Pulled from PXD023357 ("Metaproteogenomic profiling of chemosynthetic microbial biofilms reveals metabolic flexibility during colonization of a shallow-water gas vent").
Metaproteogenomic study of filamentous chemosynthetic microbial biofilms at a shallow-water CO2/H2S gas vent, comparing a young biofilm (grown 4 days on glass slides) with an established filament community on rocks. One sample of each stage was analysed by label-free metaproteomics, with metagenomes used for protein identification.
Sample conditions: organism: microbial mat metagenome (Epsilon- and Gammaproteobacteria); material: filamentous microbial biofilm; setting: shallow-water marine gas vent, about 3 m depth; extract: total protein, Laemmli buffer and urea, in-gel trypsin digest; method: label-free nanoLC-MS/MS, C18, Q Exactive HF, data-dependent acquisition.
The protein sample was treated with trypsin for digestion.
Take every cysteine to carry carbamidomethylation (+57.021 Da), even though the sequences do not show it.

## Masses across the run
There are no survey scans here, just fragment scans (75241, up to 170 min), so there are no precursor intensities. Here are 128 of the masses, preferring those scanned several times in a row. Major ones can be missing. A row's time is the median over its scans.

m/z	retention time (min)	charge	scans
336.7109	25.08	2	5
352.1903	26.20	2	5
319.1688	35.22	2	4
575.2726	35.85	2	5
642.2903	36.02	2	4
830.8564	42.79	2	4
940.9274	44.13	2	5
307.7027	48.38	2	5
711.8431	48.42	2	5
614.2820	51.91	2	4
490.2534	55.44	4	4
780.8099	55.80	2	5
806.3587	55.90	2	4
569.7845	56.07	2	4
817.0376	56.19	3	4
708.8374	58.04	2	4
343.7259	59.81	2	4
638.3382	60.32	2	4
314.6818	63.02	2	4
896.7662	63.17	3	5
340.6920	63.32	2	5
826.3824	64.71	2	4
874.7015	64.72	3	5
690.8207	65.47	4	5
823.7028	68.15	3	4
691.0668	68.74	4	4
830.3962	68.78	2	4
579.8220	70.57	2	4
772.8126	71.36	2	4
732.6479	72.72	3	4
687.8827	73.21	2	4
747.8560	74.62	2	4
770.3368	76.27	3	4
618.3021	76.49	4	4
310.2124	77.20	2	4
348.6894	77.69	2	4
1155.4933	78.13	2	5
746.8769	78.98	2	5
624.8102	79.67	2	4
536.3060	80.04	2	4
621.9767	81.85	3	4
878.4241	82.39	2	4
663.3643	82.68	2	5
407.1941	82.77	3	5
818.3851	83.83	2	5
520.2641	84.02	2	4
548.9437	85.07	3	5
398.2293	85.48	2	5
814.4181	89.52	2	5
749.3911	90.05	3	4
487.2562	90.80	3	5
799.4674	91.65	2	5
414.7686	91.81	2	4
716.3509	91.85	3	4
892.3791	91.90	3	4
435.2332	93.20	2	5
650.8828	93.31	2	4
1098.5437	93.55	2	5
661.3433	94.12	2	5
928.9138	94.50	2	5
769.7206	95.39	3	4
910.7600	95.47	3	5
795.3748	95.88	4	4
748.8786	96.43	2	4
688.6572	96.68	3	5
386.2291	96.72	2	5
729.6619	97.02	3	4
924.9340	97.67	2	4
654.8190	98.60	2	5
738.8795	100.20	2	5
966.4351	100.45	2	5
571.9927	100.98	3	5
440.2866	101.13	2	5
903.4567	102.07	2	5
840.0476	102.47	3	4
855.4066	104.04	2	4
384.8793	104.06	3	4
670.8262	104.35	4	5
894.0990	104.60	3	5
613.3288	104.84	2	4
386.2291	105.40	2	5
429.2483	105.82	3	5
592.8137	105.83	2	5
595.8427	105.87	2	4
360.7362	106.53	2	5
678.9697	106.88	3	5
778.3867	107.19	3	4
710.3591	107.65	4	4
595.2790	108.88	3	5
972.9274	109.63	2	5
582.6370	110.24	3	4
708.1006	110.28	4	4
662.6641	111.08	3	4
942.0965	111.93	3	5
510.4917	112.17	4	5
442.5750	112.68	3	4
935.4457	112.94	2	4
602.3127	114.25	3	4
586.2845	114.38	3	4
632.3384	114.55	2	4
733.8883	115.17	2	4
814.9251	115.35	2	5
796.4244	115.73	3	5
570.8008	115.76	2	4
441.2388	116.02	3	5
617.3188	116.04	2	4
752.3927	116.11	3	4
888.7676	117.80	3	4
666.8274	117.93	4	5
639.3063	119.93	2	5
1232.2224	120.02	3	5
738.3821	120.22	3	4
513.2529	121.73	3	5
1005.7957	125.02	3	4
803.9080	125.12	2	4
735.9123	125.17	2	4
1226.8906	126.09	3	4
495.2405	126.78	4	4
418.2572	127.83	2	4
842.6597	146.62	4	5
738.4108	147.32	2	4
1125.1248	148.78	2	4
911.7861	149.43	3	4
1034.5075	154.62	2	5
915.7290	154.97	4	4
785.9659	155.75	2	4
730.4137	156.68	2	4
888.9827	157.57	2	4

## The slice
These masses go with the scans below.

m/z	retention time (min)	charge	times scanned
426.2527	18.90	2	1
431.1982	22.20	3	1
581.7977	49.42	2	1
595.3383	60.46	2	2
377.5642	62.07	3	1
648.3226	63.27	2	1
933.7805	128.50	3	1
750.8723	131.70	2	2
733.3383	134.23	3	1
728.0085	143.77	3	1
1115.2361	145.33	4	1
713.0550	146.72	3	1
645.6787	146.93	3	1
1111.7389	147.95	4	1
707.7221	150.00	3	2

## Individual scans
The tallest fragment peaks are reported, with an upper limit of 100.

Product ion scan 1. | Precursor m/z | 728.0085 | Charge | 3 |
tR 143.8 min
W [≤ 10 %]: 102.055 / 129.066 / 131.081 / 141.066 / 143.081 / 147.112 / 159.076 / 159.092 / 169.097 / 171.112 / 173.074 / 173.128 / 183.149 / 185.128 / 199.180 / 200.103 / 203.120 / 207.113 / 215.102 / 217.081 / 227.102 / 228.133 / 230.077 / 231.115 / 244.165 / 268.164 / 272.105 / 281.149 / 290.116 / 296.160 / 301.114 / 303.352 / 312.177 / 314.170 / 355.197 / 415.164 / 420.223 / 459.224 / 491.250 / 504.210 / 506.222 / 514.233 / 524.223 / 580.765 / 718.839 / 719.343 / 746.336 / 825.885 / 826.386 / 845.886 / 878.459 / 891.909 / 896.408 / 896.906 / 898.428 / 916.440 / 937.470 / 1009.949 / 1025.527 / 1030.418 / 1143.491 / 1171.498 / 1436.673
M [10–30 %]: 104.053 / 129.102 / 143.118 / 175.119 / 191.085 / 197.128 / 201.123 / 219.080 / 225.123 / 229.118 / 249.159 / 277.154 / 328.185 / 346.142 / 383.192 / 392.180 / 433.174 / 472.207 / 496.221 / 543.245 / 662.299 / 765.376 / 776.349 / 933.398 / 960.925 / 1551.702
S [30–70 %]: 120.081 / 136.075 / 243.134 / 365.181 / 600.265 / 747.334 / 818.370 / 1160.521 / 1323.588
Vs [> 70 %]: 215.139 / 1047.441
Peptide matches: {"ELASMVDIYINDAFGACHR": 0.99}
Assignments:
mz,ion
102.055,a1+
104.053,imm(M)
120.081,imm(F)
129.066,internal-GA
131.081,internal-AS-CO
136.075,imm(Y)
141.066,internal-AS-H2O
159.076,internal-AS
175.119,y1+
185.128,internal-LA
191.085,internal-SM-CO
201.123,internal-DI-CO
203.120,internal-MV-CO
215.102,internal-VD
215.139,a2+
219.080,internal-SM
225.123,b2-H2O+
228.133,internal-IN
229.118,internal-DI
230.077,internal-ND
231.115,internal-MV
243.134,b2+
249.159,internal-IY-CO
272.105,internal-ASM-H2O
277.154,internal-IY
290.116,internal-ASM
296.160,b3-H2O+
301.114,internal-NDA
312.177,y2+
314.170,b3+
328.185,internal-VDI
346.142,internal-MVD
383.192,b4-H2O+
392.180,internal-DIY
433.174,internal-SMVD
459.224,internal-MVDI
472.207,y3+
491.250,internal-VDIY
506.222,internal-YIND
514.233,b5-H2O+
524.223,y9++
543.245,y4+
580.765,y10++
600.265,y5+
662.299,y11++
718.839,y12++
746.336,b7+
747.334,y6+
776.349,y13++
818.370,y7+
825.885,y14++
826.386,y14++ iso1
933.398,y8+
1030.418,y9-NH3+
1047.441,y9+
1143.491,y10-NH3+
1160.521,y10+
1323.588,y11+
1436.673,y12+
1551.702,y13+

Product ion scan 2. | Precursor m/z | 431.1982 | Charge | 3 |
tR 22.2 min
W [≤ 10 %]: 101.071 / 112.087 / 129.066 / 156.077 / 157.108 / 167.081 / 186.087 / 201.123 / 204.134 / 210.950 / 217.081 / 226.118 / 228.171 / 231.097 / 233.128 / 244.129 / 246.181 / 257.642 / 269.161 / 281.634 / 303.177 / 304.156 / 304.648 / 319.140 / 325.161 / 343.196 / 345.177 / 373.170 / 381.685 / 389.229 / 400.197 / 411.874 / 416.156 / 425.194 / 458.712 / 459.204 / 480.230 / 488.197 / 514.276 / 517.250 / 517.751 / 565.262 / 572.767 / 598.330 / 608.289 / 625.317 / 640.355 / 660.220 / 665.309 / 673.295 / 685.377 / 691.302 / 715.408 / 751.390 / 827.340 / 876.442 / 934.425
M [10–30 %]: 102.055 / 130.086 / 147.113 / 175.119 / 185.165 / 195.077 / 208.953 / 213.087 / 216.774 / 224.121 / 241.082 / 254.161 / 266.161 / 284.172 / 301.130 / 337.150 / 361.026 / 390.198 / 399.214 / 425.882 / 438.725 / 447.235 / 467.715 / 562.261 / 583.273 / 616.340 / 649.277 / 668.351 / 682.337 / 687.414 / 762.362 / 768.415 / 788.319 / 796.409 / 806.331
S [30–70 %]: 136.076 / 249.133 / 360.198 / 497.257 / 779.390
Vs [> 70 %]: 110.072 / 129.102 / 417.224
Peptide matches: {"EEVKDEDYHK": 0.99}
Assignments:
mz,ion
102.055,a1+
110.072,imm(H)
129.102,y1-H2O+
130.086,y1-NH3+
136.076,imm(Y)
147.113,y1+
224.121,y3++
231.097,a2+
241.082,b2-H2O+
266.161,y2-H2O+
281.634,y4++
284.172,y2+
337.150,y5-H2O++
343.196,internal-VKD
373.170,internal-KDE
416.156,internal-DYH
425.194,precursor-H2O+++
447.235,y3+
458.712,y7-H2O++
459.204,y7-NH3++
467.715,y7++
488.197,internal-KDED
517.250,y8++
562.261,y4+
572.767,y9-H2O++
583.273,b5-H2O+
673.295,y5-H2O+
691.302,y5+
788.319,y6-H2O+
806.331,y6+
827.340,b7-H2O+
934.425,y7+
Apparently also in the isolation window: RPYPPGQHGQR (3+), giving y1+ 175.119, b2+ 254.161, y2+ 303.177, y3+ 360.198, b3+ 417.224, y4+ 497.257, b4+ 514.276, y5+ 625.317, b6+ 668.351, y6+ 682.337, y7+ 779.390, b7+ 796.409, y8+ 876.442

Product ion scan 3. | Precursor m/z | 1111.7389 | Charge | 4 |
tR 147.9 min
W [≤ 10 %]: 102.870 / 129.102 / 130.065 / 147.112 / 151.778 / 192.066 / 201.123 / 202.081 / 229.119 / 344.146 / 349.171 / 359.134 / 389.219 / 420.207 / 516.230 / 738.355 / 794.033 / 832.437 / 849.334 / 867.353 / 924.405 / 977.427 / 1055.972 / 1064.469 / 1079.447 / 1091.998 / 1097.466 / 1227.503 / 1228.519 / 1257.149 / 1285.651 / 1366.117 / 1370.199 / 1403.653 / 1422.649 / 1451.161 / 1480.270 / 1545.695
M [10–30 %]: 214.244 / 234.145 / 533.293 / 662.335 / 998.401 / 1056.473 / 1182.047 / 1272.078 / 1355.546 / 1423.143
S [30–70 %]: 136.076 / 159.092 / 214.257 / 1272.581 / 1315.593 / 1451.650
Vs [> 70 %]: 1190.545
Peptide matches: {"LDDTAGFM[Oxidation]MVEEWGDVSYPTAFGMEDKSPEEEAVELADSK via the M+2 peak": 0.90, "LDDTAGFMM[Oxidation]VEEWGDVSYPTAFGMEDKSPEEEAVELADSK via the M+2 peak": 0.10}
The doubt is over which residue is modified.
Assignments (top candidate):
mz,ion
129.102,y1-H2O+
136.076,imm(Y)
147.112,y1+
159.092,imm(W)
201.123,a2+
229.119,b2+
234.145,y2+
344.146,b3+
349.171,y3+
359.134,internal-WGD
420.207,y4+
516.230,b5+
533.293,y5+
662.335,y6+
794.033,y22+++
832.437,y8+
867.353,b8+
998.401,b9+
1055.972,y19++
1056.473,y19++ iso1
1079.447,b10-H2O+
1097.466,b10+
1190.545,y22++
1272.078,y23++
1272.581,y23++ iso1
1315.593,y24++
1355.546,b12+
1403.653,y13+
1422.649,y26++
1423.143,y26++ iso1
1451.161,y27++

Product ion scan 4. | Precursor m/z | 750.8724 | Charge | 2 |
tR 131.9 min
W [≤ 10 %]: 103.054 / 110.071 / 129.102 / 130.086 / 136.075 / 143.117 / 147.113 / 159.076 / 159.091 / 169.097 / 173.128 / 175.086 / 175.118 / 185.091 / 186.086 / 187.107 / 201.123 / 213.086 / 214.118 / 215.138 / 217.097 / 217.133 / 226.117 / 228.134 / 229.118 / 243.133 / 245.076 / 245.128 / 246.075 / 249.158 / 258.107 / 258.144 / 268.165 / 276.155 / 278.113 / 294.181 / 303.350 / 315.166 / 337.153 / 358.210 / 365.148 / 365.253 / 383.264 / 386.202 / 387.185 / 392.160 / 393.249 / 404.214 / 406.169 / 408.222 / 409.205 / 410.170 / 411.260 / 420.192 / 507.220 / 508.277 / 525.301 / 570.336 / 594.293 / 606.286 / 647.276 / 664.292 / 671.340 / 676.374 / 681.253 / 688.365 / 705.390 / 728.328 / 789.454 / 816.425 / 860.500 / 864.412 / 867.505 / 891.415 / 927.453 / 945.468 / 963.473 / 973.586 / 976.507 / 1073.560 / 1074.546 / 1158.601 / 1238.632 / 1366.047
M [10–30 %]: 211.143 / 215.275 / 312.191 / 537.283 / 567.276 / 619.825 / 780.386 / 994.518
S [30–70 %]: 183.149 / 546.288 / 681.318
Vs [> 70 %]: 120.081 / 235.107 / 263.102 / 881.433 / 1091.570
Peptide matches: {"DFFPLTVNYQEK": 0.99}
Assignments:
mz,ion
120.081,imm(F)
129.102,y1-H2O+
130.086,y1-NH3+
136.075,imm(Y)
147.113,y1+
173.128,internal-TV-CO
183.149,internal-PL-CO
201.123,internal-TV
211.143,internal-PL
214.118,internal-VN
215.138,internal-LT
217.133,internal-FP-CO
235.107,a2+
245.128,internal-FP
258.107,internal-QE
258.144,y2-H2O+
263.102,b2+
276.155,y2+
278.113,internal-NY
294.181,internal-PLT-H2O
312.191,internal-PLT
315.166,internal-TVN
358.210,internal-FPL
386.202,y3-H2O+
387.185,y3-NH3+
392.160,b3-H2O+
404.214,y3+
406.169,internal-NYQ
410.170,b3+
411.260,internal-PLTV
507.220,b4+
525.301,internal-PLTVN
537.283,y9-H2O++
546.288,y9++
567.276,y4+
619.825,y10++
664.292,y5-NH3+
681.318,y5+
688.365,internal-PLTVNY
780.386,y6+
864.412,y7-NH3+
881.433,y7+
976.507,y8-H2O+
994.518,y8+
1073.560,y9-H2O+
1074.546,y9-NH3+
1091.570,y9+
1238.632,y10+

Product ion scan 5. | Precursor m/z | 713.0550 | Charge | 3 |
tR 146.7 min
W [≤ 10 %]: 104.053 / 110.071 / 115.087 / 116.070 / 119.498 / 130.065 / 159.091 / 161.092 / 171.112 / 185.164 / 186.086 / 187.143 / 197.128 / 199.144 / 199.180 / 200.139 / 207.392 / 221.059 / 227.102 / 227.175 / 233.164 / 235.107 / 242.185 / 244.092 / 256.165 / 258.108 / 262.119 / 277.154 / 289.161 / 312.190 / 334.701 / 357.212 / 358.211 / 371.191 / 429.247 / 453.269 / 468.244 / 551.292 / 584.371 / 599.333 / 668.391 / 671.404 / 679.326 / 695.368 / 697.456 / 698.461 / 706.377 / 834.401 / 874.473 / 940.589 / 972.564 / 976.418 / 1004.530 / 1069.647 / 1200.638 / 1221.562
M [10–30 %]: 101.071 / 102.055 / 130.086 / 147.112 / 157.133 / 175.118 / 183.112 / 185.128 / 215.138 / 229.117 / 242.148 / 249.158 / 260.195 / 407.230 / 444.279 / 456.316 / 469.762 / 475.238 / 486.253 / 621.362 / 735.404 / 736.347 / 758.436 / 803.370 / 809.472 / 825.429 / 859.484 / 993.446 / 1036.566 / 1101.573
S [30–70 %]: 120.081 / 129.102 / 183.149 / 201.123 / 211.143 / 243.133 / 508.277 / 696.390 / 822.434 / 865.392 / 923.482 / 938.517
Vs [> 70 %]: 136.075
Peptide matches: {"LDKEPIIEYLNSNVVM[Oxidation]LK via the M+3 peak": 0.80, "LDKEPIIEYLN[Deamidated]SNVVM[Oxidation]LK via the M+2 peak": 0.10, "LDKEPIIEYLNSN[Deamidated]VVM[Oxidation]LK via the M+2 peak": 0.10}
A deamidated peptide is hard to tell from a heavier isotope of the unmodified one.
Assignments (top candidate):
mz,ion
102.055,imm(E)
104.053,imm(M)
129.102,y1-H2O+
130.086,y1-NH3+
136.075,imm(Y)
147.112,y1+
201.123,a2+
229.117,b2+
242.185,y2-H2O+
260.195,y2+
357.212,b3+
407.230,y3+
453.269,internal-EPII
468.244,b4-H2O+
469.762,b8++
486.253,b4+
508.277,y9-H2O++
551.292,b9++
668.391,a6+
696.390,b6+
706.377,precursor-NH3+++
809.472,b7+
938.517,b8+
1101.573,b9+

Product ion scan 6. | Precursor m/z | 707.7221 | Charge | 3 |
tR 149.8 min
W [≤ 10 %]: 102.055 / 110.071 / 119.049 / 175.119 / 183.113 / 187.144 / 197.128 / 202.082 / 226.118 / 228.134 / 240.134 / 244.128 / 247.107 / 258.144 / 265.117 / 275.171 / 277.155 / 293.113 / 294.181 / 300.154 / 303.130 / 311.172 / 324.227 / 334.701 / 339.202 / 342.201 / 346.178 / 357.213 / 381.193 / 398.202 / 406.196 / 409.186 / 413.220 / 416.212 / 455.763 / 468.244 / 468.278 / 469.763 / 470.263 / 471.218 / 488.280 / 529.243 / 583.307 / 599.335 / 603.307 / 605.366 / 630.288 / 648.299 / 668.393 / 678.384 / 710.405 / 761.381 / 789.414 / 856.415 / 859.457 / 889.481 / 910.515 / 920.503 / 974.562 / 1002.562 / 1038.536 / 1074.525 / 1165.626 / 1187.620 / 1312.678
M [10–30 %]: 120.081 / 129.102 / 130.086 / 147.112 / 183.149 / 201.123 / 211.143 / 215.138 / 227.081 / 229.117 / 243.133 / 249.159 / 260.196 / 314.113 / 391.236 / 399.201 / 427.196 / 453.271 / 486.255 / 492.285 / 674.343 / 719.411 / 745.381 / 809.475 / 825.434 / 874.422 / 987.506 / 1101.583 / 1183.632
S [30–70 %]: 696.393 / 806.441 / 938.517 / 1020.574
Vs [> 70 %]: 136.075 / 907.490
Peptide matches: {"LDKEPIIEYLNSNVVMLK via the M+3 peak": 0.40, "LDKEPIIEYLNSN[Deamidated]VVMLK via the M+2 peak": 0.30, "LDKEPIIEYLN[Deamidated]SNVVMLK via the M+2 peak": 0.30}
A deamidated peptide is hard to tell from a heavier isotope of the unmodified one.
Assignments (top candidate):
mz,ion
102.055,imm(E)
129.102,y1-H2O+
130.086,y1-NH3+
136.075,imm(Y)
147.112,y1+
201.123,a2+
229.117,b2+
260.196,y2+
324.227,internal-PII
339.202,b3-H2O+
357.213,b3+
391.236,y3+
406.196,internal-IEY
453.271,internal-EPII
468.244,b4-H2O+
468.278,internal-KEPI
469.763,b8++
470.263,b8++ iso1
486.255,b4+
583.307,b5+
668.393,a6+
678.384,b6-H2O+
696.393,b6+
809.475,b7+
920.503,b8-H2O+
938.517,b8+
1101.583,b9+

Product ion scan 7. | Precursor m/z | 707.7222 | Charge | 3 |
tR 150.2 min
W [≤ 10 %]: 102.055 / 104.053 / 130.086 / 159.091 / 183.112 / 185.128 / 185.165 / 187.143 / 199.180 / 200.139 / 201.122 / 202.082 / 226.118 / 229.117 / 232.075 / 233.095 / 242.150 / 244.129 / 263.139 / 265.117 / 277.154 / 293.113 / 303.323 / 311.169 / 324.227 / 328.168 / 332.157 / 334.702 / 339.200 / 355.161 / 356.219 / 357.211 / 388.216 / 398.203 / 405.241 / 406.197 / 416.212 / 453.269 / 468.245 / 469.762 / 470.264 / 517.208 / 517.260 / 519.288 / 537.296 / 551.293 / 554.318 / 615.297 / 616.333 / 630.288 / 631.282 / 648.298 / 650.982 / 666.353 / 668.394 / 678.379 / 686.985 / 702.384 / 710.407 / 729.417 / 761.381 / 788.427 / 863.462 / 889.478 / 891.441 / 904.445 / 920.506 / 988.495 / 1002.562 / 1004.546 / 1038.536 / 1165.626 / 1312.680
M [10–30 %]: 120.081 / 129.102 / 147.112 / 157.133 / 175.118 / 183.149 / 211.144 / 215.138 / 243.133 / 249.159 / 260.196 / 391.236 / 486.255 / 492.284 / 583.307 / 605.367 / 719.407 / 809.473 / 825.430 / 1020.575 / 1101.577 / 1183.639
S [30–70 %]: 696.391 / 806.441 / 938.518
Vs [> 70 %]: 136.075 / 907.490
Peptide matches: {"LDKEPIIEYLNSNVVMLK via the M+3 peak": 0.45, "LDKEPIIEYLNSN[Deamidated]VVMLK via the M+2 peak": 0.30, "LDKEPIIEYLN[Deamidated]SNVVMLK via the M+2 peak": 0.25}
A deamidated peptide is hard to tell from a heavier isotope of the unmodified one.
Assignments (top candidate):
mz,ion
102.055,imm(E)
104.053,imm(M)
129.102,y1-H2O+
130.086,y1-NH3+
136.075,imm(Y)
147.112,y1+
201.122,a2+
229.117,b2+
260.196,y2+
324.227,internal-PII
339.200,b3-H2O+
356.219,internal-IIE
357.211,b3+
391.236,y3+
405.241,b7++
406.197,internal-IEY
453.269,internal-EPII
468.245,b4-H2O+
469.762,b8++
470.264,b8++ iso1
486.255,b4+
551.293,b9++
583.307,b5+
616.333,internal-PIIEY
668.394,a6+
678.379,b6-H2O+
696.391,b6+
729.417,internal-PIIEYL
809.473,b7+
920.506,b8-H2O+
938.518,b8+
1101.577,b9+

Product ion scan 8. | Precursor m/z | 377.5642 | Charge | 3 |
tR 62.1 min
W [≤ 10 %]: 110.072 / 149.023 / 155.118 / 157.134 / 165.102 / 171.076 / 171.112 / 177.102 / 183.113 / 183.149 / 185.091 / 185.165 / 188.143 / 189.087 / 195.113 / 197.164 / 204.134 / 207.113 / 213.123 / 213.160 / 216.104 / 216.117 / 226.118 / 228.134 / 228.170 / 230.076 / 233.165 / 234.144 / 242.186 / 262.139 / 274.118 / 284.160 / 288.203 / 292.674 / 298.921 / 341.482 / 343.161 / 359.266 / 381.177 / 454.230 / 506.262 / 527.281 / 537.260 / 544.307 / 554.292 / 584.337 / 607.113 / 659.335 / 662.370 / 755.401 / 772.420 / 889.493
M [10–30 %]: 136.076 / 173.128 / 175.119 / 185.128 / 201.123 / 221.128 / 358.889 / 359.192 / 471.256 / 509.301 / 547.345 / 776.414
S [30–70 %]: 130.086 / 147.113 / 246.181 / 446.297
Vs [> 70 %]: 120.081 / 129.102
Peptide matches: {"IKLNDTTVVK": 0.99}
Assignments:
mz,ion
129.102,y1-H2O+
130.086,y1-NH3+
147.113,y1+
173.128,y3++
228.170,y2-H2O+
242.186,b2+
246.181,y2+
284.160,b5-NH3++
292.674,b5++
343.161,internal-LND
446.297,y4+
471.256,internal-KLND
509.301,y9++
547.345,y5+
584.337,b5+
662.370,y6+
776.414,y7+
889.493,y8+

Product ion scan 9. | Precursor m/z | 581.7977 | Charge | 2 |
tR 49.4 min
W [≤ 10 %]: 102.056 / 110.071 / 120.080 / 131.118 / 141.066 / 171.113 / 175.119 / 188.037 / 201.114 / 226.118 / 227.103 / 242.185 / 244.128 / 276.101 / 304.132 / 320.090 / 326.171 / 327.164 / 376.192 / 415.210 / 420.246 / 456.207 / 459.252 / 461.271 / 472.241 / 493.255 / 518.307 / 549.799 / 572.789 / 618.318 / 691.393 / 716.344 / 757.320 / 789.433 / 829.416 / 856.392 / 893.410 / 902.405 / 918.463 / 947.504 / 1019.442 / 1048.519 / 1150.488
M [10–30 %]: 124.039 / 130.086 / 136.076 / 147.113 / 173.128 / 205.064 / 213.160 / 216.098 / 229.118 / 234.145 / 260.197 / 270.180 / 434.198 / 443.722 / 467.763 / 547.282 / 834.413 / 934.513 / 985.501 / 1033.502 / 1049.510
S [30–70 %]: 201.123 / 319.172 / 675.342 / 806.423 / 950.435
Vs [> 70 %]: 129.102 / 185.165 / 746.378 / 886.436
Peptide matches: {"IVGM[Oxidation]AGALDGSR": 0.99}
Assignments:
mz,ion
175.119,y1+
185.165,a2+
213.160,b2+
242.185,a3+
270.180,b3+
276.101,internal-GM[Oxidation]A
304.132,internal-VGM[Oxidation]
319.172,y3+
434.198,y4+
547.282,y5+
549.799,precursor-CH4SO++
572.789,precursor-H2O++
618.318,y6+
675.342,y7+
746.378,y8+
829.416,y9-CH4SO+
886.436,y10-CH4SO+
893.410,y9+
950.435,y10+
985.501,y11-CH4SO+
1049.510,y11+

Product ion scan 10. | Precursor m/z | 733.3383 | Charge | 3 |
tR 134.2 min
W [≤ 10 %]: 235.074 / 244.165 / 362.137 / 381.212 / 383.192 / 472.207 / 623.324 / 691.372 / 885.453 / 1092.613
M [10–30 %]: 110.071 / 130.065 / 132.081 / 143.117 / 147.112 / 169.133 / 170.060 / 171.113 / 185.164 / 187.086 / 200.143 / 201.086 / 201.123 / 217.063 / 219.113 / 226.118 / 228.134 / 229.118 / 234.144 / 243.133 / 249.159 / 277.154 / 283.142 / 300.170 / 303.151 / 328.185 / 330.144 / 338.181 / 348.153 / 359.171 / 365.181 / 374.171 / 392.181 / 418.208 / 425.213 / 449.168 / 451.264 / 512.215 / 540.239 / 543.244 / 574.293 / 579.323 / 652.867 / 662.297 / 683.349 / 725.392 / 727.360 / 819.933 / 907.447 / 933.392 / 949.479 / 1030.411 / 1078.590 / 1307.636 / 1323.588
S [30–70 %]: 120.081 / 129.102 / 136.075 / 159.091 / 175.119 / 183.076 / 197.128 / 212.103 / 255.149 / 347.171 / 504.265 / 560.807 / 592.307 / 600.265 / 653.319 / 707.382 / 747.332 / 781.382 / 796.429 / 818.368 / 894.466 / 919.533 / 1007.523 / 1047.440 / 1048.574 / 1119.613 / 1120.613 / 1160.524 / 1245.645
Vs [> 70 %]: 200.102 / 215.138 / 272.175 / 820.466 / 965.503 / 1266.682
Relative to scan 1, the neutral mass is about 15.99 Da heavier. Recurring here: that scan's y5+, y6+, y7+, y8+, y9+, y10+, y11+ and y11++.
Peptide matches: {"ELASM[Oxidation]VDIYINDAFGACHR": 0.99}
Assignments:
mz,ion
110.071,imm(H)
120.081,imm(F)
136.075,imm(Y)
175.119,y1+
215.138,a2+
243.133,b2+
328.185,internal-VDI
347.171,internal-AFGA
362.137,internal-M[Oxidation]VD
374.171,y6++
383.192,b4-H2O+
392.181,internal-DIY
449.168,internal-SM[Oxidation]VD
472.207,y3+
543.244,y4+
600.265,y5+
662.297,y11++
747.332,y6+
818.368,y7+
933.392,y8+
1030.411,y9-NH3+
1047.440,y9+
1160.524,y10+
1323.588,y11+

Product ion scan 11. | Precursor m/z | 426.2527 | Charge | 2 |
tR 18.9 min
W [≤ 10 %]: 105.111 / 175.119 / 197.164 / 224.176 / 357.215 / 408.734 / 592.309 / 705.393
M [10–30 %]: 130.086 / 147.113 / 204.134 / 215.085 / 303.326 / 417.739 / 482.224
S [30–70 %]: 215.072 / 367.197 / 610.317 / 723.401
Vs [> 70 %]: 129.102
Peptide matches: {"KLKDYGK": 0.99}
Assignments:
mz,ion
129.102,y1-H2O+
130.086,y1-NH3+
147.113,y1+
204.134,y2+
224.176,b2-H2O+
357.215,internal-LKD
367.197,y3+
417.739,precursor-NH3++
482.224,y4+
592.309,y5-H2O+
610.317,y5+
705.393,b6+
723.401,y6+

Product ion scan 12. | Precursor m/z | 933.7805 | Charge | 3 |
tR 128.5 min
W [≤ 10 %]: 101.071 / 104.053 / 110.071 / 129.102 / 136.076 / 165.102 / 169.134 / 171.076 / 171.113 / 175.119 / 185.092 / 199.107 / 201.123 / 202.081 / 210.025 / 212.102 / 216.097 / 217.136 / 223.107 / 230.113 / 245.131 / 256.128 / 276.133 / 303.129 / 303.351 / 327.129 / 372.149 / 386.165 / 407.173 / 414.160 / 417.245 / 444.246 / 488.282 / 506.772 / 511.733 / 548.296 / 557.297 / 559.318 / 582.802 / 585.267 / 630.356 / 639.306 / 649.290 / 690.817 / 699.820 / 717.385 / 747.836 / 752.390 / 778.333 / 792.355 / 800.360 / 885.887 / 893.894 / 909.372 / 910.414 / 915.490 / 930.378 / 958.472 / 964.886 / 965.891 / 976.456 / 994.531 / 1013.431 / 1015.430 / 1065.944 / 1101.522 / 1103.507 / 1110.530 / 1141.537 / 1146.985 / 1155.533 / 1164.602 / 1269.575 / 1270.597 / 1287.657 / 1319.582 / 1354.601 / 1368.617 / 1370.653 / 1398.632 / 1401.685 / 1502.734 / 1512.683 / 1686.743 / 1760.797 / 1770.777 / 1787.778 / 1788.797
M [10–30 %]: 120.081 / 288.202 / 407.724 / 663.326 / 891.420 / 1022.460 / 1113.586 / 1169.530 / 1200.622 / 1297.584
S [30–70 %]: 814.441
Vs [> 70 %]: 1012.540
Peptide matches: {"IMFRDPMMFQTNSATP[Oxidation]TPSAAAEIR": 0.99}
Assignments:
mz,ion
101.071,imm(Q)
104.053,imm(M)
120.081,imm(F)
171.113,internal-TP-CO
175.119,y1+
185.092,internal-PS
199.107,internal-TP
202.081,internal-NS
212.102,internal-QT-H2O
216.097,internal-TN
217.136,a2+
230.113,internal-QT
245.131,b2+
256.128,internal-PSA
276.133,internal-FQ
288.202,y2+
303.129,internal-TNS
407.173,internal-MFQ
407.724,y8++
417.245,y3+
488.282,y4+
511.733,b8++
548.296,b4+
559.318,y5+
585.267,b9++
630.356,y6+
649.290,b10++
663.326,b5+
690.817,b11-H2O++
699.820,b11++
717.385,y7+
747.836,b12-H2O++
800.360,b13++
814.441,y8+
891.420,b7+
915.490,y9+
1022.460,b8+
1141.537,a9+
1169.530,b9+
1200.622,y12+
1287.657,y13+
1297.584,b10+
1398.632,b11+
1401.685,y14+
1502.734,y15+
1512.683,b12+

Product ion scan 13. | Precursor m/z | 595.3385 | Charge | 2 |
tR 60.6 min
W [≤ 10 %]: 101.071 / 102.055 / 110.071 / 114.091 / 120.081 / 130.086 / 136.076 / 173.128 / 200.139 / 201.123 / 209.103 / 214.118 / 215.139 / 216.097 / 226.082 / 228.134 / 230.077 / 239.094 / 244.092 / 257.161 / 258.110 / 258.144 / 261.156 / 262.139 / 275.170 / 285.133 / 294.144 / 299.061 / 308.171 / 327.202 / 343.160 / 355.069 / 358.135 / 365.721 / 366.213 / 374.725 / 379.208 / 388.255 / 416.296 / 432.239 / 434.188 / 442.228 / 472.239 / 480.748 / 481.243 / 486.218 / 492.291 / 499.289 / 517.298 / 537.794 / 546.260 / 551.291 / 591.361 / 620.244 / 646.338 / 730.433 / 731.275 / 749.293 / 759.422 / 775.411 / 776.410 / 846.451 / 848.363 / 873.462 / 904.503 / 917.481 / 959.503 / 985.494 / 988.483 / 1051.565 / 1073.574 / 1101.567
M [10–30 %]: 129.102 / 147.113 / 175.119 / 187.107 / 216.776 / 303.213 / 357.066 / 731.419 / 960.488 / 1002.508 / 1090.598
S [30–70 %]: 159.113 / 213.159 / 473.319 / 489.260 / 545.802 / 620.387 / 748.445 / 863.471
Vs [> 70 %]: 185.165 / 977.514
Peptide matches: unknown

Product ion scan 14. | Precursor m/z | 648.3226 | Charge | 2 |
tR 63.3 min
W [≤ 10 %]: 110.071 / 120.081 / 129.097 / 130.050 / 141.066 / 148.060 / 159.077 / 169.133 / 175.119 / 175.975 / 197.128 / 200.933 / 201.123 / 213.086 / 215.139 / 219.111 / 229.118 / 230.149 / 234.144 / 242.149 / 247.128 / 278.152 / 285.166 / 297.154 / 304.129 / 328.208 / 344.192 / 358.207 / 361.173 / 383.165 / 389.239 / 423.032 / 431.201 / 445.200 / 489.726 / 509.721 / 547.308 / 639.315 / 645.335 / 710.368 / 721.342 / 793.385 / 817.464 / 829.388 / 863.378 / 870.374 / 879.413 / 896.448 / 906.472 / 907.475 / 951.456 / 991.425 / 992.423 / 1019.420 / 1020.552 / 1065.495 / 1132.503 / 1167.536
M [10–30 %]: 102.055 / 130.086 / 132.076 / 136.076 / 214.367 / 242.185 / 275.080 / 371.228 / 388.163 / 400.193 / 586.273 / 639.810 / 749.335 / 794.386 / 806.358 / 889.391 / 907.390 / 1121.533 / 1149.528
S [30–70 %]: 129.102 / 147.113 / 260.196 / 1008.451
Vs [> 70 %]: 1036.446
Peptide matches: {"RQDWYGTELK": 0.99}
Assignments:
mz,ion
102.055,imm(E)
129.102,y1-H2O+
130.086,y1-NH3+
136.076,imm(Y)
141.066,internal-GT-H2O
147.113,y1+
159.077,internal-GT
242.185,y2-H2O+
260.196,y2+
285.166,b2+
371.228,y3-H2O+
383.165,b3-NH3+
389.239,y3+
400.193,b3+
445.200,b7-H2O++
509.721,b8-H2O++
547.308,y5+
586.273,b4+
639.315,precursor-H2O++
639.810,precursor-NH3++
710.368,y6+
721.342,a5+
749.335,b5+
806.358,b6+
889.391,b7-H2O+
896.448,y7+
1008.451,a8+
1019.420,b8-NH3+
1036.446,b8+
1121.533,y9-H2O+
1132.503,b9-NH3+
1149.528,b9+

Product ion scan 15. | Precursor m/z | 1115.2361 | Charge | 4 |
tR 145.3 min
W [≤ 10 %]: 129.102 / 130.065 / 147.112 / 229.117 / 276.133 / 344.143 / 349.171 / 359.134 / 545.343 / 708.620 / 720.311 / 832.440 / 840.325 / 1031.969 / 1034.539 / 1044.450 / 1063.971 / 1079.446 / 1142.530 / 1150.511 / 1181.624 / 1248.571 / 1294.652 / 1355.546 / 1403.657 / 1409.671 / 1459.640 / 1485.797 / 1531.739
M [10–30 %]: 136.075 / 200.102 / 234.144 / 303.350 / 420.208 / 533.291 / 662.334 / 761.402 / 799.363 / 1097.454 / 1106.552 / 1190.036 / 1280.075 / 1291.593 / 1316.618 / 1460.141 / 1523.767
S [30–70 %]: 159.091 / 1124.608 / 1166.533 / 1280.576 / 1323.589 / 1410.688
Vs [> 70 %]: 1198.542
Peptide matches: {"LDDTAGFM[Oxidation]MVEEWGDVSYPTAFGM[Oxidation]EDKSPEEEAVELADSK": 0.50, "LDDTAGFMM[Oxidation]VEEWGDVSYPTAFGM[Oxidation]EDKSPEEEAVELADSK": 0.45}
The doubt is over which residue is modified.
Assignments (top candidate):
mz,ion
129.102,y1-H2O+
136.075,imm(Y)
147.112,y1+
159.091,imm(W)
229.117,b2+
234.144,y2+
276.133,internal-AGF
344.143,b3+
349.171,y3+
359.134,internal-WGD
420.208,y4+
533.291,y5+
662.334,y6+
720.311,b7+
761.402,y7+
799.363,y22+++
832.440,y8+
1031.969,y19-CH4SO++
1063.971,y19++
1079.446,b10-H2O+
1097.454,b10+
1190.036,y22-NH3++
1198.542,y22++
1280.075,y23++
1280.576,y23++ iso1
1291.593,y24-CH4SO++
1316.618,y12+
1323.589,y24++
1355.546,b12+
1403.657,y13+
1531.739,y14+

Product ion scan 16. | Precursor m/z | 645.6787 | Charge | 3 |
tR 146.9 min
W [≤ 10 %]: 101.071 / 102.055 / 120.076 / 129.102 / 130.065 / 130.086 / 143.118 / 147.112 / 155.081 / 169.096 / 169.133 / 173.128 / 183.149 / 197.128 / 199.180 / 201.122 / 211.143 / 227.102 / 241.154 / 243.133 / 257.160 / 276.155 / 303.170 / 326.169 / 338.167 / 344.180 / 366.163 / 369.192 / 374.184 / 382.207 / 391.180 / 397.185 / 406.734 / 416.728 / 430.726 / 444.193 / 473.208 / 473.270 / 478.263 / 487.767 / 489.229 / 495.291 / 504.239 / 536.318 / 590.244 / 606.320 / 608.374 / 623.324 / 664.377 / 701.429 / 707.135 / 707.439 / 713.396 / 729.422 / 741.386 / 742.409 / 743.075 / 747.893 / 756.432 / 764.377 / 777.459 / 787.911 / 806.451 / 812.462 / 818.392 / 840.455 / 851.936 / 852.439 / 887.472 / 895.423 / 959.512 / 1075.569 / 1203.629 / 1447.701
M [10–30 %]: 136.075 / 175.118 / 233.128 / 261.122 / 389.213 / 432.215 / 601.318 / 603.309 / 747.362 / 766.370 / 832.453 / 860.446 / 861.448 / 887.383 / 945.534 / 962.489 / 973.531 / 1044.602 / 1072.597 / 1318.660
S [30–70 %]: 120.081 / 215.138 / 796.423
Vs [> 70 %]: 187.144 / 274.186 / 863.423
Peptide matches: unknown

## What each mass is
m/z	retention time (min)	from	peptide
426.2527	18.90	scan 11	KLKDYGK
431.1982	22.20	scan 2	EEVKDEDYHK
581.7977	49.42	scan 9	IVGM[Oxidation]AGALDGSR
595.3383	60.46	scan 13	not assigned
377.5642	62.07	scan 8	IKLNDTTVVK
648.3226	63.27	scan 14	RQDWYGTELK
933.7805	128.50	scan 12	IMFRDPMMFQTNSATP[Oxidation]TPSAAAEIR
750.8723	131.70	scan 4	DFFPLTVNYQEK
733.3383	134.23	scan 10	ELASM[Oxidation]VDIYINDAFGACHR
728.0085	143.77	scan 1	ELASMVDIYINDAFGACHR
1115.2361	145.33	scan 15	LDDTAGFM[Oxidation]MVEEWGDVSYPTAFGM[Oxidation]EDKSPEEEAVELADSK (site uncertain)
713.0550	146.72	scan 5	LDKEPIIEYLNSNVVM[Oxidation]LK via the M+3 peak (uncertain)
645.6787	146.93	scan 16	not assigned
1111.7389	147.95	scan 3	LDDTAGFM[Oxidation]MVEEWGDVSYPTAFGMEDKSPEEEAVELADSK via the M+2 peak (site uncertain)
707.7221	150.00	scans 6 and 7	LDKEPIIEYLNSNVVMLK via the M+3 peak (uncertain)